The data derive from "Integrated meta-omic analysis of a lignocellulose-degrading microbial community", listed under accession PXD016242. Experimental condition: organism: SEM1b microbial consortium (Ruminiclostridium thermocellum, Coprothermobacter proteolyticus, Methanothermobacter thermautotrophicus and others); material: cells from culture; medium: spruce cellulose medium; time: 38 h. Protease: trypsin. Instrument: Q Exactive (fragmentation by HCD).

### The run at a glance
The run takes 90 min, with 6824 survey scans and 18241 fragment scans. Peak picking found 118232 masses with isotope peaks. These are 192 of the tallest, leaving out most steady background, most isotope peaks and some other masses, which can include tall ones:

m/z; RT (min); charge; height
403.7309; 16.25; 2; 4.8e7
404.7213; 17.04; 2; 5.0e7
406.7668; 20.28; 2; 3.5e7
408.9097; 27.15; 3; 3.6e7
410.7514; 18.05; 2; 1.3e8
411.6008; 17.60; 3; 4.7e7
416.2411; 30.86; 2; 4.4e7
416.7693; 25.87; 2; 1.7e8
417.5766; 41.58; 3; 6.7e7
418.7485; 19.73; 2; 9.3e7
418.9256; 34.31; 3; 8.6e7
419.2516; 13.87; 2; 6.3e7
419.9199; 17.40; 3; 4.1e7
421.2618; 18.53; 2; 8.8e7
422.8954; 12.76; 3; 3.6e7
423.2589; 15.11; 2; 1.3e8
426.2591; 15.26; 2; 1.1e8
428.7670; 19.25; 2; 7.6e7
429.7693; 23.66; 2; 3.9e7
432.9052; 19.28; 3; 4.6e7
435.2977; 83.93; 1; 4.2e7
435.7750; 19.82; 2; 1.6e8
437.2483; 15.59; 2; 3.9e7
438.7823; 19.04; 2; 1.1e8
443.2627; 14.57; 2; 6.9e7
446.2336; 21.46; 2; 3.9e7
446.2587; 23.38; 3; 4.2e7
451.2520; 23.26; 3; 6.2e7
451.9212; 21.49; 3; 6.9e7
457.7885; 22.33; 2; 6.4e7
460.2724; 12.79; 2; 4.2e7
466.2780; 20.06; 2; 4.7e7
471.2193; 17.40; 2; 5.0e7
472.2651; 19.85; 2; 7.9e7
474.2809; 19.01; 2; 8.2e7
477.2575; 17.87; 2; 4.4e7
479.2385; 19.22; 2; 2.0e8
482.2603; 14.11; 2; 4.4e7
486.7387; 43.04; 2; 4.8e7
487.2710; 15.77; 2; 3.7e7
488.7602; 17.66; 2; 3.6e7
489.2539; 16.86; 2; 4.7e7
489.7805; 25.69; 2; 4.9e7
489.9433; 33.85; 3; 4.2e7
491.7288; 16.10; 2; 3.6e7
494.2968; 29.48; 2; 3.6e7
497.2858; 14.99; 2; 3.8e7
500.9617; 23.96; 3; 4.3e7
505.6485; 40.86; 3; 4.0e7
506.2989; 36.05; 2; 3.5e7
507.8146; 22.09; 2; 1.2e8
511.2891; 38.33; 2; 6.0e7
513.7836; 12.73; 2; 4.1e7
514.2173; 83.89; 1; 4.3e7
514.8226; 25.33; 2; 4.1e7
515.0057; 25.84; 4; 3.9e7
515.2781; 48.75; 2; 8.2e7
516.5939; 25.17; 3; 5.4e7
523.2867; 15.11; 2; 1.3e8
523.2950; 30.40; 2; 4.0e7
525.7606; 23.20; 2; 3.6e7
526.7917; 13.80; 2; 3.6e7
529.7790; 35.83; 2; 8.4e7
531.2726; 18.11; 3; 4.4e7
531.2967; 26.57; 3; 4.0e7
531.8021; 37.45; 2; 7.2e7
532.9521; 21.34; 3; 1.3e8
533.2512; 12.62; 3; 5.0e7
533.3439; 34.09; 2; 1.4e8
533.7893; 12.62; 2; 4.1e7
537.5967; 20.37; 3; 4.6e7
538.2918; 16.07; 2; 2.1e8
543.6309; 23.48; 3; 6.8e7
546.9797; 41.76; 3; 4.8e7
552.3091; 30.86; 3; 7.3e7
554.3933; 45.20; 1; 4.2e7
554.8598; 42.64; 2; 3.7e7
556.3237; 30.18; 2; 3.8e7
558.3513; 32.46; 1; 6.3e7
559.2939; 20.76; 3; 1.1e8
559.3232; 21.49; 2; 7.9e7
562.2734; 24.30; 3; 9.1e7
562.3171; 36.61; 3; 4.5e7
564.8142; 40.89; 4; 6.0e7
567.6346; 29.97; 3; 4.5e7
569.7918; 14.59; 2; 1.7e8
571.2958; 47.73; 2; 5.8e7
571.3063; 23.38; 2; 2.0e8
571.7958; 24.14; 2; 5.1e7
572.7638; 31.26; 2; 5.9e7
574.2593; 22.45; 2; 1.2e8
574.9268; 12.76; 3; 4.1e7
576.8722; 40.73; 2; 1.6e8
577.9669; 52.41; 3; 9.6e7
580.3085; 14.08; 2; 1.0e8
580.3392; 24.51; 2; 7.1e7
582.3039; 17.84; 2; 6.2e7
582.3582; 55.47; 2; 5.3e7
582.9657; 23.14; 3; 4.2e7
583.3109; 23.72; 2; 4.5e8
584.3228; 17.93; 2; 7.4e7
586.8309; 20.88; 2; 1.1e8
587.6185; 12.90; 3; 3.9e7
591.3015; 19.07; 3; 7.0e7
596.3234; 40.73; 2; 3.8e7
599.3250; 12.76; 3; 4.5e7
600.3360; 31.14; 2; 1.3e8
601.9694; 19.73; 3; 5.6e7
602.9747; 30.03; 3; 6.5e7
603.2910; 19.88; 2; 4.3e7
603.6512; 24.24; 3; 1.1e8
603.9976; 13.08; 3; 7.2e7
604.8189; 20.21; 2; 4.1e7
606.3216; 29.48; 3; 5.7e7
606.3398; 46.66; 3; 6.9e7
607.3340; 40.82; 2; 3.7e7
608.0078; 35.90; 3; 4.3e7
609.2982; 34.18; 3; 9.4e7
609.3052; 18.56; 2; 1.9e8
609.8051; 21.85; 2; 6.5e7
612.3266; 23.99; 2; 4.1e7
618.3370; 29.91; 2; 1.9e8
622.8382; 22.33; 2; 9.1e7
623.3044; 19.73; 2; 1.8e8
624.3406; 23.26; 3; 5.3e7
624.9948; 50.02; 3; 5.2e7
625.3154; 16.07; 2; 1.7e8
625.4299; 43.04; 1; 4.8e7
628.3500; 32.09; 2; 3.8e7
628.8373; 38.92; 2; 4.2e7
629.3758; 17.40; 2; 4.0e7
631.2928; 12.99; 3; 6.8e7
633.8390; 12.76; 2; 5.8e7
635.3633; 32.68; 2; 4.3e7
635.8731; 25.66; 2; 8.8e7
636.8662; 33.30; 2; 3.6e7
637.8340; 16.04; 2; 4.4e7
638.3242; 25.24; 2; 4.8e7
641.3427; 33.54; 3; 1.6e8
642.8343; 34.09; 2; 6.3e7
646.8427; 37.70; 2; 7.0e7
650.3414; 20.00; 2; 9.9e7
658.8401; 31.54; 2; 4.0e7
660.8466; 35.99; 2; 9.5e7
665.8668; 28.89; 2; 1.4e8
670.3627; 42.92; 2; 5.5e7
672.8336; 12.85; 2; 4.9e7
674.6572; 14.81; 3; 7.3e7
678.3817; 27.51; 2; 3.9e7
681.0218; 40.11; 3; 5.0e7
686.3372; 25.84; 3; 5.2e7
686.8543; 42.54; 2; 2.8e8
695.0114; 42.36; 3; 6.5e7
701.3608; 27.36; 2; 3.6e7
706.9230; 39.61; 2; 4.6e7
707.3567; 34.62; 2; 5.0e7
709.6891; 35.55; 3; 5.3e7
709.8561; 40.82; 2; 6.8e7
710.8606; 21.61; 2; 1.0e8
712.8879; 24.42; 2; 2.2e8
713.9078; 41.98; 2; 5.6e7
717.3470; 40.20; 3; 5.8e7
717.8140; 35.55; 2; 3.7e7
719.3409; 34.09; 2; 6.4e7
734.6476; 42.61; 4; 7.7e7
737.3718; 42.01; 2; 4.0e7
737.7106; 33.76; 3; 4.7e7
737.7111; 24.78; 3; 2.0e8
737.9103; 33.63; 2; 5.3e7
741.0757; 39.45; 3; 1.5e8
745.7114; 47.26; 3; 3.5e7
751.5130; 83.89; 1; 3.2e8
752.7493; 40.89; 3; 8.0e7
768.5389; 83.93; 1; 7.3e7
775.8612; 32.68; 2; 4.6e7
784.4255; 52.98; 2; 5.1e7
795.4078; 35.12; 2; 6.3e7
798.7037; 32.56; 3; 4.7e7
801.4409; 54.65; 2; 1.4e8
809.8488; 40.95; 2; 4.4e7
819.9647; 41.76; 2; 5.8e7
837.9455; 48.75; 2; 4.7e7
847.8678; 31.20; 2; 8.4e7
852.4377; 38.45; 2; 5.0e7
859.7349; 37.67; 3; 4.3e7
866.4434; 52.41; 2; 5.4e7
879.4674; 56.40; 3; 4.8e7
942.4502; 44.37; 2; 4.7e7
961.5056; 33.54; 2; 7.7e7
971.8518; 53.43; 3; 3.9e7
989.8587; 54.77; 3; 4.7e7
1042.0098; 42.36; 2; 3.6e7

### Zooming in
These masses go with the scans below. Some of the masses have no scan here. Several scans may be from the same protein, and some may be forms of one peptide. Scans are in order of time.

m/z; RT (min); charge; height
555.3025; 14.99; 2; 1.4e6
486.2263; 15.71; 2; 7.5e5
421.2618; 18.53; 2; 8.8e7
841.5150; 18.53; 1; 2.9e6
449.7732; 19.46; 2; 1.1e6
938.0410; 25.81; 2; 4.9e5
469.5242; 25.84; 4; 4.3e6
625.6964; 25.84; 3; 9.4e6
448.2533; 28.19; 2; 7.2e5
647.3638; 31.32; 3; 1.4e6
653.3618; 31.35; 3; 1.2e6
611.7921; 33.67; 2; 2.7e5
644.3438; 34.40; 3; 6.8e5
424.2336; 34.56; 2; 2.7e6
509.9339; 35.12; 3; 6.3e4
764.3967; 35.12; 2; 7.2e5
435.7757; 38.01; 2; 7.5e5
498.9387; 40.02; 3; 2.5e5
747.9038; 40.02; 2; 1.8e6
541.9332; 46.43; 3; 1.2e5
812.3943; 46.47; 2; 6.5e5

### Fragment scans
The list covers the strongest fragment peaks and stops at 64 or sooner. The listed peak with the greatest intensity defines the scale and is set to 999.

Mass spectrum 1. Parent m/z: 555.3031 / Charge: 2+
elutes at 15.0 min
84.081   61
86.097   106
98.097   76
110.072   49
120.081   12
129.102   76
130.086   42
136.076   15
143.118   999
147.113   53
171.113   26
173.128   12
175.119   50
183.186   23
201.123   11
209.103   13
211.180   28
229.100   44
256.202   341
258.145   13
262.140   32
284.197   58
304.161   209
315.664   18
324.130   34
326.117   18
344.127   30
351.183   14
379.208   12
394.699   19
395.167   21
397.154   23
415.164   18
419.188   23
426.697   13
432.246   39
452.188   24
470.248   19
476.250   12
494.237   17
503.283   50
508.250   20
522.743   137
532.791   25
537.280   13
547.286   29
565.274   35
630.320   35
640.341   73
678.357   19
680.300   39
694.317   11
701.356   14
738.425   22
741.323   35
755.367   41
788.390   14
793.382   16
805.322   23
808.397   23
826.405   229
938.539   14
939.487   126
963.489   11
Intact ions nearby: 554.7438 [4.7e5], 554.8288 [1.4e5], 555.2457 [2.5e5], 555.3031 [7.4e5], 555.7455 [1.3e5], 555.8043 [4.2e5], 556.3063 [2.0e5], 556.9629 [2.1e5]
Call: (+57.02)-ILADHAGLDK - high
Matched peaks: 147.113 -> y1; 262.140 -> y2; 432.246 -> y4; 503.283 -> y5; 640.341 -> y6; 755.367 -> y7; 826.405 -> y8; 939.487 -> y9; 470.248 -> y9²⁺; 171.113 -> b1; 284.197 -> b2; 304.161 -> b5²⁺; 678.357 -> b6; 963.489 -> b9; 129.102 -> y1-H2O; 130.086 -> y1-NH3; 808.397 -> y8-H2O; 143.118 -> a1; 256.202 -> a2; 209.103 -> internal HA; 324.130 -> internal ADH; 379.208 -> internal HAGL; 395.167 -> internal ADHA; 84.081 -> imm(K-NH3); 86.097 -> imm(L/I); 110.072 -> imm(H)

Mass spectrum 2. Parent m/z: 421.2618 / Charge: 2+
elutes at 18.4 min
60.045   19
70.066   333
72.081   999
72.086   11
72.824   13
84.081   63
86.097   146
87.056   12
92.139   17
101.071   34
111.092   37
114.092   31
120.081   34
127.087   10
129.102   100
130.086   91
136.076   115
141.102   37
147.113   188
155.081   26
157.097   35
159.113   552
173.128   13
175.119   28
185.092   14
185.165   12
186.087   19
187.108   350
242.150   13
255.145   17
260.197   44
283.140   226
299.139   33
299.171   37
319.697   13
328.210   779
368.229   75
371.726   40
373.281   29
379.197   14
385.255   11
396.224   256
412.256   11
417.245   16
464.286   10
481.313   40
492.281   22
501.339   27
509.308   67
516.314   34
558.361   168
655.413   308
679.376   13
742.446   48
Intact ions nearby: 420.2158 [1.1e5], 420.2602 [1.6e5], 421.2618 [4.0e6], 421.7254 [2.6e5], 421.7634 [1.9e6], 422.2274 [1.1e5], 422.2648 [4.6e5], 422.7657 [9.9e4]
Call: VSPGQLIK - very high
Matched peaks: 147.113 -> y1; 260.197 -> y2; 373.281 -> y3; 501.339 -> y4; 558.361 -> y5; 655.413 -> y6; 328.210 -> y6²⁺; 742.446 -> y7; 371.726 -> y7²⁺; 187.108 -> b2; 129.102 -> y1-H2O; 130.086 -> y1-NH3; 319.697 -> y6-NH3²⁺; 159.113 -> a2; 412.256 -> precursor-H2O²⁺; 127.087 -> internal PG-CO; 155.081 -> internal PG; 157.097 -> internal SP-CO; 185.092 -> internal SP; 186.087 -> internal GQ; 242.150 -> internal QL; 283.140 -> internal PGQ; 299.171 -> internal GQL; 396.224 -> internal PGQL; 509.308 -> internal PGQLI; 60.045 -> imm(S); 70.066 -> imm(P); 72.081 -> imm(V); 84.081 -> imm(K-NH3); 86.097 -> imm(L/I); 101.071 -> imm(Q)

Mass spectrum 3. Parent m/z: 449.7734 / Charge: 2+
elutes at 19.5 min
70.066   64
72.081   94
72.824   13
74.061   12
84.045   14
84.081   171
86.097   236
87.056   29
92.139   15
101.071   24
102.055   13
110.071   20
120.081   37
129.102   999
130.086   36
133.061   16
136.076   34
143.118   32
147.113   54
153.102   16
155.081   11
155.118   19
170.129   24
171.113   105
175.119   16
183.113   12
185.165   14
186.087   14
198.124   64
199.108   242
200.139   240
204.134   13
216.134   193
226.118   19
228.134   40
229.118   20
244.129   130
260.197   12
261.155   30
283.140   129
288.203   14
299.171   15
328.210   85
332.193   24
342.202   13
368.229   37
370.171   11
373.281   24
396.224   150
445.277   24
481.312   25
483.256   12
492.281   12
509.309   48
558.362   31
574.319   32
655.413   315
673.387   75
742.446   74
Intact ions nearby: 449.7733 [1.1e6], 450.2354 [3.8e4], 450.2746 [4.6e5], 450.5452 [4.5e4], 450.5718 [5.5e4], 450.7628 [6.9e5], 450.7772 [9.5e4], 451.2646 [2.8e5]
Relative to scan 2, this peptide measures about 57.02 Da heavier. Recurring here: scan 2's y1, y2, y3, y5, y6, y6²⁺ and y7. Shifted by that mass: that scan's b2 to 244.129.
Call: (+57.02)-VSPGQLIK - high
Matched peaks: 147.113 -> y1; 260.197 -> y2; 373.281 -> y3; 558.362 -> y5; 655.413 -> y6; 328.210 -> y6²⁺; 742.446 -> y7; 244.129 -> b2; 130.086 -> y1-NH3; 226.118 -> b2-H2O; 129.102 -> a1; 216.134 -> a2; 155.081 -> internal PG; 186.087 -> internal GQ; 283.140 -> internal PGQ; 299.171 -> internal GQL; 370.171 -> internal SPGQ; 396.224 -> internal PGQL; 509.309 -> internal PGQLI; 70.066 -> imm(P); 72.081 -> imm(V); 84.045 -> imm(Q-NH3); 84.081 -> imm(K-NH3); 86.097 -> imm(L/I); 101.071 -> imm(Q)

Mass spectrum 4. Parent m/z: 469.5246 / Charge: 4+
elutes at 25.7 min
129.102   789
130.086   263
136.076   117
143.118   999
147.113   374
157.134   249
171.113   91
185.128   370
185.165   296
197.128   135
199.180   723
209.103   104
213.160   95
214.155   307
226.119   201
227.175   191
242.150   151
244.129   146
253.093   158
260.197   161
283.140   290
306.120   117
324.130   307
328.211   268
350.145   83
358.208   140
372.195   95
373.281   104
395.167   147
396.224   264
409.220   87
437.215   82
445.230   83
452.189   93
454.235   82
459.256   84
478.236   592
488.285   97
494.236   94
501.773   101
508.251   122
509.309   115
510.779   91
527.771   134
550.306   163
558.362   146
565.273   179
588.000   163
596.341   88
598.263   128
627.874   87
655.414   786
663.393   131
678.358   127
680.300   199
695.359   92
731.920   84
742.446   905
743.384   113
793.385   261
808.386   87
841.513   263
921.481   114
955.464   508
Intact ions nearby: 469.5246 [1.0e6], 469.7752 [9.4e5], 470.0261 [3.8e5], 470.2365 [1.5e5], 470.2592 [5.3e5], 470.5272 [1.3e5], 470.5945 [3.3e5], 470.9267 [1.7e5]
Relative to scan 3, this peptide measures about 976.54 Da heavier. The peaks in common include that scan's y1, y2, y3, y5, y6, y6²⁺ and y7.
Call: ILADHAGLDKVSPGQLIK - very high
Matched peaks: 147.113 -> y1; 260.197 -> y2; 373.281 -> y3; 558.362 -> y5; 655.414 -> y6; 328.211 -> y6²⁺; 742.446 -> y7; 841.513 -> y8; 627.874 -> y12²⁺; 663.393 -> y13²⁺; 731.920 -> y14²⁺; 488.285 -> y14³⁺; 588.000 -> y17³⁺; 227.175 -> b2; 678.358 -> b7; 396.224 -> b8²⁺; 129.102 -> y1-H2O; 130.086 -> y1-NH3; 743.384 -> b15-NH3²⁺; 199.180 -> a2; 242.150 -> internal AGL; 283.140 -> internal PGQ; 324.130 -> internal ADH; 395.167 -> internal ADHA; 437.215 -> internal LADH; 509.309 -> internal PGQLI

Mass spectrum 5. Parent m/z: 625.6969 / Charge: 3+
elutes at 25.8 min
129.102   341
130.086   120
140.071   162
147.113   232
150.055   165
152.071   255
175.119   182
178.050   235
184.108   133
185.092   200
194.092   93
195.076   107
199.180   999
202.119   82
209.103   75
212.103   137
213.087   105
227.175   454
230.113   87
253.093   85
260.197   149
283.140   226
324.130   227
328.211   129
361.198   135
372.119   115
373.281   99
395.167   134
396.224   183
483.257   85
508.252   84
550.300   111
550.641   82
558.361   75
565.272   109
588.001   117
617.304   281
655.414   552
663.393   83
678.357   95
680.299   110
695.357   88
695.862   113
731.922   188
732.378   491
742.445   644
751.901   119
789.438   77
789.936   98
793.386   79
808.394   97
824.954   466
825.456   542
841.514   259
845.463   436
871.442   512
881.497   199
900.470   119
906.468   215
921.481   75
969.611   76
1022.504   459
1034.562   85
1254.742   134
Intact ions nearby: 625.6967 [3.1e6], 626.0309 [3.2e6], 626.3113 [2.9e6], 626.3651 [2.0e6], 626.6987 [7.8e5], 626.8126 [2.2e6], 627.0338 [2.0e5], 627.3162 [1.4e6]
The same neutral mass as scan 4, in a different charge state and at about the same time. The peaks in common include scan 4's y5, y6, y6²⁺, y7, y8, y13²⁺, y14²⁺ and y17³⁺.
Call: ILADHAGLDKVSPGQLIK - very high
Matched peaks: 147.113 -> y1; 260.197 -> y2; 373.281 -> y3; 558.361 -> y5; 655.414 -> y6; 328.211 -> y6²⁺; 742.445 -> y7; 841.514 -> y8; 969.611 -> y9; 1254.742 -> y12; 663.393 -> y13²⁺; 731.922 -> y14²⁺; 789.438 -> y15²⁺; 824.954 -> y16²⁺; 881.497 -> y17²⁺; 588.001 -> y17³⁺; 227.175 -> b2; 550.300 -> b5; 678.357 -> b7; 396.224 -> b8²⁺; 906.468 -> b9; 1034.562 -> b10; 751.901 -> b15²⁺; 129.102 -> y1-H2O; 130.086 -> y1-NH3; 199.180 -> a2; 185.092 -> internal SP; 209.103 -> internal HA; 253.093 -> internal DH; 283.140 -> internal PGQ; 324.130 -> internal ADH; 395.167 -> internal ADHA; 789.936 -> y15²⁺ iso1; 825.456 -> y16²⁺ iso1

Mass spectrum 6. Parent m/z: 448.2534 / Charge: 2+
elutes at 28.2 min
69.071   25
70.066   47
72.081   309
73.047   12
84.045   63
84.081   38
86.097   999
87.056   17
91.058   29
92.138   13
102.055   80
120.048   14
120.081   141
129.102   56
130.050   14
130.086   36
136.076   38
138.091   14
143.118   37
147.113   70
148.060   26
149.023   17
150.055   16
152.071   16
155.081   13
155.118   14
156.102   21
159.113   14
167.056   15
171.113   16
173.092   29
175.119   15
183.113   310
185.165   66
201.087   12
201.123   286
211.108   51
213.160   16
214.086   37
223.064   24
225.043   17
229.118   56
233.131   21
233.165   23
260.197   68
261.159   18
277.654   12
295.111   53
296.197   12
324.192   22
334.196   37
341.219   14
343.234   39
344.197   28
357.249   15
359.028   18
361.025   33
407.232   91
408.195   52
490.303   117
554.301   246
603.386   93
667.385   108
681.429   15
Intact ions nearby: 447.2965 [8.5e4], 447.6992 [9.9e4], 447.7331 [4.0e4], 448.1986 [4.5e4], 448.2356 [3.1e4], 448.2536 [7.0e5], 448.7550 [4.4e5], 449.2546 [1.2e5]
Call: EVIFM(+15.99)IK - moderate
Matched peaks: 147.113 -> y1; 260.197 -> y2; 407.232 -> y3; 554.301 -> y4; 277.654 -> y4²⁺; 667.385 -> y5; 334.196 -> y5²⁺; 229.118 -> b2; 129.102 -> y1-H2O; 130.086 -> y1-NH3; 343.234 -> y3-CH4SO; 490.303 -> y4-CH4SO; 603.386 -> y5-CH4SO; 211.108 -> b2-H2O; 324.192 -> b3-H2O; 102.055 -> a1; 201.123 -> a2; 185.165 -> internal VI-CO; 213.160 -> internal VI; 233.165 -> internal IF-CO; 261.159 -> internal IF; 295.111 -> internal FM(+15.99); 408.195 -> internal IFM(+15.99); 72.081 -> imm(V); 84.045 -> imm(E-H2O); 84.081 -> imm(K-NH3); 86.097 -> imm(L/I); 120.081 -> imm(F)

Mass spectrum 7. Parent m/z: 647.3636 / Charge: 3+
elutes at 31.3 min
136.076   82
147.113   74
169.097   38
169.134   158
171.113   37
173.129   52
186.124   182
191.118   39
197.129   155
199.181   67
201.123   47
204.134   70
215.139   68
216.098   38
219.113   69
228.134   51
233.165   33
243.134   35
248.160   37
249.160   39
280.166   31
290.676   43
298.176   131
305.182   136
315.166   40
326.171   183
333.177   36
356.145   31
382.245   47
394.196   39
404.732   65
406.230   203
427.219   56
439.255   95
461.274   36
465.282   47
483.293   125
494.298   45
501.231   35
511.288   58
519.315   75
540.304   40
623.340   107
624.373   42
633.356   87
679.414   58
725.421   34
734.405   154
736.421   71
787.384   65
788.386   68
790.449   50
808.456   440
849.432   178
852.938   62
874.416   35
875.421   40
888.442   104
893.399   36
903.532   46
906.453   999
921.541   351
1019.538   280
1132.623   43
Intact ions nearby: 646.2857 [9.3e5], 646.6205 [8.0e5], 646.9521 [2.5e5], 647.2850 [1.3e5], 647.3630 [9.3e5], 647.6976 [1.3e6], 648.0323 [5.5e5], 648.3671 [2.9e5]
Call: GKPVTPVEIIGDTNLTGTK - very high
Matched peaks: 147.113 -> y1; 248.160 -> y2; 305.182 -> y3; 406.230 -> y4; 519.315 -> y5; 633.356 -> y6; 734.405 -> y7; 849.432 -> y8; 906.453 -> y9; 1019.538 -> y10; 1132.623 -> y11; 186.124 -> b2; 382.245 -> b4; 483.293 -> b5; 290.676 -> b6²⁺; 679.414 -> b7; 808.456 -> b8; 404.732 -> b8²⁺; 921.541 -> b9; 461.274 -> b9²⁺; 888.442 -> y9-H2O; 169.097 -> b2-NH3; 465.282 -> b5-H2O; 790.449 -> b8-H2O; 903.532 -> b9-H2O; 169.134 -> internal PV-CO; 171.113 -> internal IG; 173.129 -> internal VT-CO; 197.129 -> internal PV; 201.123 -> internal VT; 215.139 -> internal LT; 216.098 -> internal TN; 228.134 -> internal NL; 243.134 -> internal EI; 280.166 -> internal PVT-H2O; 298.176 -> internal PVT; 326.171 -> internal PVE; 427.219 -> internal TPVE; 439.255 -> internal PVEI; 494.298 -> internal PVTPV; 623.340 -> internal PVTPVE

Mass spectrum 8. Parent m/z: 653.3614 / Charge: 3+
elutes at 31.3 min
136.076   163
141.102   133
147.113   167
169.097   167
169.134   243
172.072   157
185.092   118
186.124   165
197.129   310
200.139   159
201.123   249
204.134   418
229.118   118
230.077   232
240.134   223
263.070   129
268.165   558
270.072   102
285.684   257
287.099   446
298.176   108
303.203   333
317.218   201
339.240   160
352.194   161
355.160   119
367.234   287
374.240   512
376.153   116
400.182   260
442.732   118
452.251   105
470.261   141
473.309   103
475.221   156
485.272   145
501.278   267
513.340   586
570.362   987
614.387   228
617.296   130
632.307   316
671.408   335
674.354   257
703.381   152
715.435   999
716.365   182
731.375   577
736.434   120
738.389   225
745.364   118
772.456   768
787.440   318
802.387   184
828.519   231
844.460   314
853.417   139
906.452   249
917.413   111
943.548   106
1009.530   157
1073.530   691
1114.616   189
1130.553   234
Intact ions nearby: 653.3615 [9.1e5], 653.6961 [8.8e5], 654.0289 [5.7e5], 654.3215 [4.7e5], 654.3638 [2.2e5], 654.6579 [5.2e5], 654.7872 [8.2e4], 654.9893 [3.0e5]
Call: AK(+57.02)LDM(+15.99)VLGNDITTPVAVK - very low; else (+57.02)-AKLDM(+15.99)VLGNDITTPVAVK - very low; else AKLD(+57.02)M(+15.99)VLGNDITTPVAVK - very low; else AKLDM(+15.99)VLGNDITTPVAVK(+57.02) - very low
Matched peaks (top candidate): 147.113 -> y1; 317.218 -> y3; 513.340 -> y5; 614.387 -> y6; 715.435 -> y7; 828.519 -> y8; 943.548 -> y9; 1114.616 -> y11; 485.272 -> b4; 632.307 -> b5; 731.375 -> b6; 844.460 -> b7; 1130.553 -> b10; 240.134 -> b2-NH3; 442.732 -> b8-NH3²⁺; 703.381 -> a6; 268.165 -> internal PVA; 287.099 -> internal GND; 298.176 -> internal TPV; 367.234 -> internal PVAV; 376.153 -> internal LDM(+15.99); 400.182 -> internal LGND; 475.221 -> internal LDM(+15.99)V

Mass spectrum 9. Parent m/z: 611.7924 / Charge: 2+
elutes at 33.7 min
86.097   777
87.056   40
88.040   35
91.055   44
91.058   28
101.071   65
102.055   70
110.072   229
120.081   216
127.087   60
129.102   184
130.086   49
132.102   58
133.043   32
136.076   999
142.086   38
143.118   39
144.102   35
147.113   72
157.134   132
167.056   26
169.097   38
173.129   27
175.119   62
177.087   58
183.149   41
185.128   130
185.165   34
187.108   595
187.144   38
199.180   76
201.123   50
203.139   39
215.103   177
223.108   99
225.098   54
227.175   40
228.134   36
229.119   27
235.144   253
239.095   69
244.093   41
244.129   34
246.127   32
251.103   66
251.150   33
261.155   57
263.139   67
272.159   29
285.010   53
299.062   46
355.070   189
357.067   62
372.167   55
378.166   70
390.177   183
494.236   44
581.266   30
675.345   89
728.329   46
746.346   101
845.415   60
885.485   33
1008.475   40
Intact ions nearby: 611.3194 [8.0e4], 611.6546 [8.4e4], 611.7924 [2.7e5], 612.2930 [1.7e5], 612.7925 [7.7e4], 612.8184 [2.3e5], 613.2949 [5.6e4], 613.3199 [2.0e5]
Call: DVYVENIHSF - low
Matched peaks: 390.177 -> y3; 746.346 -> y6; 845.415 -> y7; 1008.475 -> y8; 215.103 -> b2; 378.166 -> b3; 372.167 -> y3-H2O; 728.329 -> y6-H2O; 88.040 -> a1; 187.108 -> a2; 201.123 -> internal VE-CO; 225.098 -> internal HS; 228.134 -> internal NI; 229.119 -> internal VE; 235.144 -> internal VY-CO; 244.093 -> internal EN; 251.150 -> internal IH; 263.139 -> internal VY; 494.236 -> internal ENIH; 86.097 -> imm(L/I); 87.056 -> imm(N); 102.055 -> imm(E); 110.072 -> imm(H); 120.081 -> imm(F); 136.076 -> imm(Y)

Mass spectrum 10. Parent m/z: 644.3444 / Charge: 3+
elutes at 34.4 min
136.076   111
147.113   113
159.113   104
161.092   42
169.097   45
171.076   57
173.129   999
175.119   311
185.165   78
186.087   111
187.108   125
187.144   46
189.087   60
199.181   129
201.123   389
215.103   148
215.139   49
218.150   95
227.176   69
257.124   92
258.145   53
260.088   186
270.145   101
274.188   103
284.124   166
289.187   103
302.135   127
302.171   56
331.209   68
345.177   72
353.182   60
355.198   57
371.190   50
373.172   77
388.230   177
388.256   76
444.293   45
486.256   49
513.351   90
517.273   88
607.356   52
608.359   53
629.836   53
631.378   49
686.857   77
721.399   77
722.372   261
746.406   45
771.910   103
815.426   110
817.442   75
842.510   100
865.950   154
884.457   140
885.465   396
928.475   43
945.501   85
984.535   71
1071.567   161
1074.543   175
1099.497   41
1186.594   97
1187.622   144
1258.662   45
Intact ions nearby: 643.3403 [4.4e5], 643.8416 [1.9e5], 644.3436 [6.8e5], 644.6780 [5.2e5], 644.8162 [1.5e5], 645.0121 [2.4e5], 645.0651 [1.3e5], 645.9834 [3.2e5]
Call: SLTSVANALEQADKDVAAK - very high
Matched peaks: 147.113 -> y1; 218.150 -> y2; 289.187 -> y3; 388.256 -> y4; 631.378 -> y6; 746.406 -> y7; 817.442 -> y8; 945.501 -> y9; 1074.543 -> y10; 1187.622 -> y11; 1258.662 -> y12; 629.836 -> y12²⁺; 686.857 -> y13²⁺; 722.372 -> y14²⁺; 771.910 -> y15²⁺; 815.426 -> y16²⁺; 865.950 -> y17²⁺; 201.123 -> b2; 302.171 -> b3; 486.256 -> y5-NH3; 928.475 -> y9-NH3; 371.190 -> b4-H2O; 173.129 -> a2; 159.113 -> internal SV-CO; 161.092 -> internal TS-CO; 169.097 -> internal SV-H2O; 171.076 -> internal TS-H2O; 186.087 -> internal AN; 187.108 -> internal SV; 187.144 -> internal LT-CO; 189.087 -> internal TS; 215.139 -> internal LT; 257.124 -> internal ANA; 258.145 -> internal SVA
Likely also present: VDSVYNYLGVR, 2+, precursor 642.84. Ions: 175.119 -> y1; 215.103 -> b2; 274.188 -> y2; 302.135 -> b3; 331.209 -> y3; 444.293 -> y4; 607.356 -> y5; 721.399 -> y6; 884.457 -> y7

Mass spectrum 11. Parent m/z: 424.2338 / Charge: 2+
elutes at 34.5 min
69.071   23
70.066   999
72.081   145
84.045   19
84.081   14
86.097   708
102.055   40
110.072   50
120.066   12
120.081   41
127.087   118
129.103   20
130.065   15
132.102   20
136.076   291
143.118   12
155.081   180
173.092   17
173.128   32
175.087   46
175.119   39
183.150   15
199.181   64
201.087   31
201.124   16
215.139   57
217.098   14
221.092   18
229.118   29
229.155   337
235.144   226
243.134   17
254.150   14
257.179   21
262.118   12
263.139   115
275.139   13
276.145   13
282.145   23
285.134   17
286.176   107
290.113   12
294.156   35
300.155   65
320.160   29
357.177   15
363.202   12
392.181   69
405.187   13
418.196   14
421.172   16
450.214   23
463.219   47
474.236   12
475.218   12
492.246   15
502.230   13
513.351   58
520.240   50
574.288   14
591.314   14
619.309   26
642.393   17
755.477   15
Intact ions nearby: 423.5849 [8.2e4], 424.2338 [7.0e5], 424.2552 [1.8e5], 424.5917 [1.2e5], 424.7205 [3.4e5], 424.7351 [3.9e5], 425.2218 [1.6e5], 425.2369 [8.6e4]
Call: unknown

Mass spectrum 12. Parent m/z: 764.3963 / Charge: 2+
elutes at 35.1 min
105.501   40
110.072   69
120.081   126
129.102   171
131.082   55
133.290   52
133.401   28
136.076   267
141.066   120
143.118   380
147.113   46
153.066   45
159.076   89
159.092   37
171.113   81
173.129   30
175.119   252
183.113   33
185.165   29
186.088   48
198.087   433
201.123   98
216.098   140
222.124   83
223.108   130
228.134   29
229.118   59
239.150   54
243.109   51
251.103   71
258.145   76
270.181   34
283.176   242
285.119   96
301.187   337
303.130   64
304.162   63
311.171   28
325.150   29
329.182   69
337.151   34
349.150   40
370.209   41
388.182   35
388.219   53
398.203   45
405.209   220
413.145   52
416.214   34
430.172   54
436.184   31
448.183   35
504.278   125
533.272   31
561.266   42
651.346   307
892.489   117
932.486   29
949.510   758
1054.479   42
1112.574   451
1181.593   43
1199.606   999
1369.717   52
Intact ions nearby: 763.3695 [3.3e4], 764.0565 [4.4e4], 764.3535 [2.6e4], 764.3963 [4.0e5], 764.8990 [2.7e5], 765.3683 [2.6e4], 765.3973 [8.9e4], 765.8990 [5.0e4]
Call: GTGISYGQIFVTER - very high
Matched peaks: 175.119 -> y1; 304.162 -> y2; 405.209 -> y3; 504.278 -> y4; 651.346 -> y5; 892.489 -> y7; 949.510 -> y8; 1112.574 -> y9; 1199.606 -> y10; 1369.717 -> y12; 159.076 -> b2; 216.098 -> b3; 329.182 -> b4; 416.214 -> b5; 388.182 -> y3-NH3; 932.486 -> y8-NH3; 1181.593 -> y10-H2O; 141.066 -> b2-H2O; 198.087 -> b3-H2O; 311.171 -> b4-H2O; 398.203 -> b5-H2O; 561.266 -> b6-H2O; 131.082 -> a2; 301.187 -> a4; 388.219 -> a5; 143.118 -> internal GI-CO; 171.113 -> internal GI; 173.129 -> internal IS-CO; 183.113 -> internal IS-H2O; 186.088 -> internal GQ; 201.123 -> internal IS; 223.108 -> internal SY-CO; 251.103 -> internal SY; 258.145 -> internal GIS; 349.150 -> internal YGQ; 436.184 -> internal SYGQ; 120.081 -> imm(F); 136.076 -> imm(Y)

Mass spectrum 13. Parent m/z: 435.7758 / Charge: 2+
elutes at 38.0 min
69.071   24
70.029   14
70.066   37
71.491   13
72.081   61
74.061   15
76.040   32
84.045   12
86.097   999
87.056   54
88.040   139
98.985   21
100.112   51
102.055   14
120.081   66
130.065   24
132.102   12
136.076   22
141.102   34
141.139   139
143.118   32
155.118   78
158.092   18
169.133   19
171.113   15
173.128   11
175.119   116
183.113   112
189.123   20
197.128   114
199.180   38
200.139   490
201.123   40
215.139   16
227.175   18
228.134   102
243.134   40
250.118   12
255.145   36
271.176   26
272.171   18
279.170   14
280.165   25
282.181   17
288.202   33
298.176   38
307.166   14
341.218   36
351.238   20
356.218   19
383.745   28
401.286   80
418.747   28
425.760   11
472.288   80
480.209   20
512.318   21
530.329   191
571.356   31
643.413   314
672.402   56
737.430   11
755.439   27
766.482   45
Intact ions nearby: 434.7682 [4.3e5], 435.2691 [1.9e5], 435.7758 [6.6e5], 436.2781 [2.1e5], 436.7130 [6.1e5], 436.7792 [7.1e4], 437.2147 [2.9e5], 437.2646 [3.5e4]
Call: unidentified

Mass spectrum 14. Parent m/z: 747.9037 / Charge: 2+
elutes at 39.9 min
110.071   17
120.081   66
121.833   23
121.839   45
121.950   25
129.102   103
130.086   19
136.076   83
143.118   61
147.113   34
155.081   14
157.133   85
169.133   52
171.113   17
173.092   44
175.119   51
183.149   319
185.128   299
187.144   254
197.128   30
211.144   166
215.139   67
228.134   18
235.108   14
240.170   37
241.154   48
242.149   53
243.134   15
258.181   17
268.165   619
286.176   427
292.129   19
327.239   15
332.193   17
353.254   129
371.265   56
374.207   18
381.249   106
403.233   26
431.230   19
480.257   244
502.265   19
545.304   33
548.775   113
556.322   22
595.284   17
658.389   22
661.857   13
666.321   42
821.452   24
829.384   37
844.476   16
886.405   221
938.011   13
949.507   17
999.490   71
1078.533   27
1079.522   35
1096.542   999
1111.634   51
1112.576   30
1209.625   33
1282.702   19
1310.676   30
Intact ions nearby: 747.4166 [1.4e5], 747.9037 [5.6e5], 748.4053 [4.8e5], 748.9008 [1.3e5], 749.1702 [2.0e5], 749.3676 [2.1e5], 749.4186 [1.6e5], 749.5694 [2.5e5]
Call: IATIPIGYADGFTR - very high
Matched peaks: 175.119 -> y1; 480.257 -> y4; 595.284 -> y5; 666.321 -> y6; 829.384 -> y7; 886.405 -> y8; 999.490 -> y9; 1096.542 -> y10; 548.775 -> y10²⁺; 1209.625 -> y11; 1310.676 -> y12; 185.128 -> b2; 286.176 -> b3; 1078.533 -> y10-H2O; 1079.522 -> y10-NH3; 268.165 -> b3-H2O; 381.249 -> b4-H2O; 157.133 -> a2; 258.181 -> a3; 143.118 -> internal IG-CO; 155.081 -> internal AT-H2O; 171.113 -> internal IG; 173.092 -> internal AT; 183.149 -> internal IP-CO; 187.144 -> internal TI-CO; 197.128 -> internal TI-H2O; 211.144 -> internal IP; 215.139 -> internal TI; 235.108 -> internal YA; 292.129 -> internal GYA; 431.230 -> internal PIGY; 502.265 -> internal PIGYA; 120.081 -> imm(F); 136.076 -> imm(Y)

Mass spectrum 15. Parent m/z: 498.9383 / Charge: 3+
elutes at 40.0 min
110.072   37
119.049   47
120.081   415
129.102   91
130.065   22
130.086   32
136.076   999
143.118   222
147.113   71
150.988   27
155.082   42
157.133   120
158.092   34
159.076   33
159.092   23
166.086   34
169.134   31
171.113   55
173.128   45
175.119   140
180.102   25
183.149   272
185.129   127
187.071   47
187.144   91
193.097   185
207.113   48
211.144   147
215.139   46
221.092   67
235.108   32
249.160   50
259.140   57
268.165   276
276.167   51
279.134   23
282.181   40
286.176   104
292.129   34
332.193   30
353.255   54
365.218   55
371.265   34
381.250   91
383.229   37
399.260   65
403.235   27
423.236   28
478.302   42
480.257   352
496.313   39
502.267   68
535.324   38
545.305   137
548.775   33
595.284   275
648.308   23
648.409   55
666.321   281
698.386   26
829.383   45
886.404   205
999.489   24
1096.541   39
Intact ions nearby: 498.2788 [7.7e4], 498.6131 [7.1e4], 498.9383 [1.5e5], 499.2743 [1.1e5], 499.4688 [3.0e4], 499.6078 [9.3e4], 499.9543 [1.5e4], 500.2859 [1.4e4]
Same neutral mass as scan 14, at another charge and at about the same time. The peaks in common include that scan's y4, y5, y6, y7, y8, y9, y10 and y10²⁺.
Call: IATIPIGYADGFTR - very high
Matched peaks: 175.119 -> y1; 276.167 -> y2; 423.236 -> y3; 480.257 -> y4; 595.284 -> y5; 666.321 -> y6; 829.383 -> y7; 886.404 -> y8; 999.489 -> y9; 1096.541 -> y10; 548.775 -> y10²⁺; 185.129 -> b2; 286.176 -> b3; 399.260 -> b4; 496.313 -> b5; 158.092 -> y1-NH3; 259.140 -> y2-NH3; 648.308 -> y6-H2O; 268.165 -> b3-H2O; 381.250 -> b4-H2O; 478.302 -> b5-H2O; 648.409 -> b7-H2O; 157.133 -> a2; 371.265 -> a4; 143.118 -> internal IG-CO; 159.076 -> internal AD-CO; 171.113 -> internal IG; 183.149 -> internal IP-CO; 187.071 -> internal AD; 187.144 -> internal TI-CO; 193.097 -> internal GY-CO; 207.113 -> internal YA-CO; 211.144 -> internal IP; 215.139 -> internal TI; 221.092 -> internal GY; 235.108 -> internal YA; 292.129 -> internal GYA; 383.229 -> internal ATIP; 502.267 -> internal PIGYA; 120.081 -> imm(F); 136.076 -> imm(Y)

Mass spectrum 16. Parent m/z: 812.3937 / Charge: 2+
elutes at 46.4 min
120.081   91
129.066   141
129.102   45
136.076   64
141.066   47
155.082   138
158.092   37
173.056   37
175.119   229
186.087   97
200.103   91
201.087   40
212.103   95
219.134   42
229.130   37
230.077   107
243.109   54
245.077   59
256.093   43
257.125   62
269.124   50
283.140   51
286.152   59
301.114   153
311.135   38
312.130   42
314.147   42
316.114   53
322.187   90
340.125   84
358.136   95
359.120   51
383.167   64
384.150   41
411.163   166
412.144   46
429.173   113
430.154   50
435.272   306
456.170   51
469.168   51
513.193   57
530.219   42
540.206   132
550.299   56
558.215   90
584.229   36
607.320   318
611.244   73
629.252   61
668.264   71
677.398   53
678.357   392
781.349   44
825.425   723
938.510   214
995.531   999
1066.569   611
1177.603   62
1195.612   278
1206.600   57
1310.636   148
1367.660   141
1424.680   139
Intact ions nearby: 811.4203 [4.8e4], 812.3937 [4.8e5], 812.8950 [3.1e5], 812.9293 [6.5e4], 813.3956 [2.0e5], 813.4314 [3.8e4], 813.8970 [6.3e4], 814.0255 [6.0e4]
Call: AGAGGDEAGLFAGDLFR - very high
Matched peaks: 175.119 -> y1; 322.187 -> y2; 435.272 -> y3; 550.299 -> y4; 607.320 -> y5; 678.357 -> y6; 825.425 -> y7; 938.510 -> y8; 995.531 -> y9; 1066.569 -> y10; 1195.612 -> y11; 1310.636 -> y12; 1367.660 -> y13; 1424.680 -> y14; 129.066 -> b2; 200.103 -> b3; 257.125 -> b4; 314.147 -> b5; 429.173 -> b6; 558.215 -> b7; 629.252 -> b8; 158.092 -> y1-NH3; 1177.603 -> y11-H2O; 411.163 -> b6-H2O; 540.206 -> b7-H2O; 611.244 -> b8-H2O; 668.264 -> b9-H2O; 781.349 -> b10-H2O; 229.130 -> a4; 286.152 -> a5; 530.219 -> a7; 173.056 -> internal GD; 186.087 -> internal GAG; 201.087 -> internal EA; 230.077 -> internal GGD; 243.109 -> internal GAGG; 245.077 -> internal DE; 301.114 -> internal AGGD; 316.114 -> internal DEA; 359.120 -> internal GGDE; 120.081 -> imm(F)

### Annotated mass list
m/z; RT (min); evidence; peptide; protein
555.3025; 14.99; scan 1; (+57.02)-ILADHAGLDK; leuC
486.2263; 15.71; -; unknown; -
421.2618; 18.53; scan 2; VSPGQLIK; leuC
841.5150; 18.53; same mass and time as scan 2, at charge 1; VSPGQLIK; leuC
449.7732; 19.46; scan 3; (+57.02)-VSPGQLIK; leuC
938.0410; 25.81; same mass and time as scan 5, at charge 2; ILADHAGLDKVSPGQLIK; leuC
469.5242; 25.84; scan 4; ILADHAGLDKVSPGQLIK; leuC
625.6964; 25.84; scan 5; ILADHAGLDKVSPGQLIK; leuC
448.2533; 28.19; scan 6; EVIFM(+15.99)IK (uncertain); prfA, if the peptide is right
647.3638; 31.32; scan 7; GKPVTPVEIIGDTNLTGTK; gyrB
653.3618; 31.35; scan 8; AK(+57.02)LDM(+15.99)VLGNDITTPVAVK (only a guess); leuC, if the peptide is right
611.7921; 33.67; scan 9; DVYVENIHSF (uncertain); gyrB, if the peptide is right
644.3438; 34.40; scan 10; SLTSVANALEQADKDVAAK; ESAT-6-like protein (A3DD43)
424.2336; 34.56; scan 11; unknown; -
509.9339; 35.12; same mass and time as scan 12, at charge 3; GTGISYGQIFVTER; Alanine racemase (A0A1H2V3N4)
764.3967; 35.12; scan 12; GTGISYGQIFVTER; Alanine racemase (A0A1H2V3N4)
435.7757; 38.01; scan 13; unknown; -
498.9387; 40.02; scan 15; IATIPIGYADGFTR; Alanine racemase (A0A1H2V3N4)
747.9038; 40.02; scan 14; IATIPIGYADGFTR; Alanine racemase (A0A1H2V3N4)
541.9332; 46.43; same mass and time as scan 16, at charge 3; AGAGGDEAGLFAGDLFR; prfA
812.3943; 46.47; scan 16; AGAGGDEAGLFAGDLFR; prfA

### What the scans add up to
- Scans 1, 2, 3, 4 and 5: 3 peptides of 3-isopropylmalate dehydratase large subunit (leuC, A3DHI4, Acetivibrio thermocellus). These scans cover residues 9-26 of its 419 residues. Scan 8 may belong here too.
- Scans 12, 14 and 15: 2 peptides of Alanine racemase (SAMN05660923_01007, A0A1H2V3N4, Tepidimicrobium xylanilyticum). These scans cover residues 265-278 and 282-295 of its 391 residues.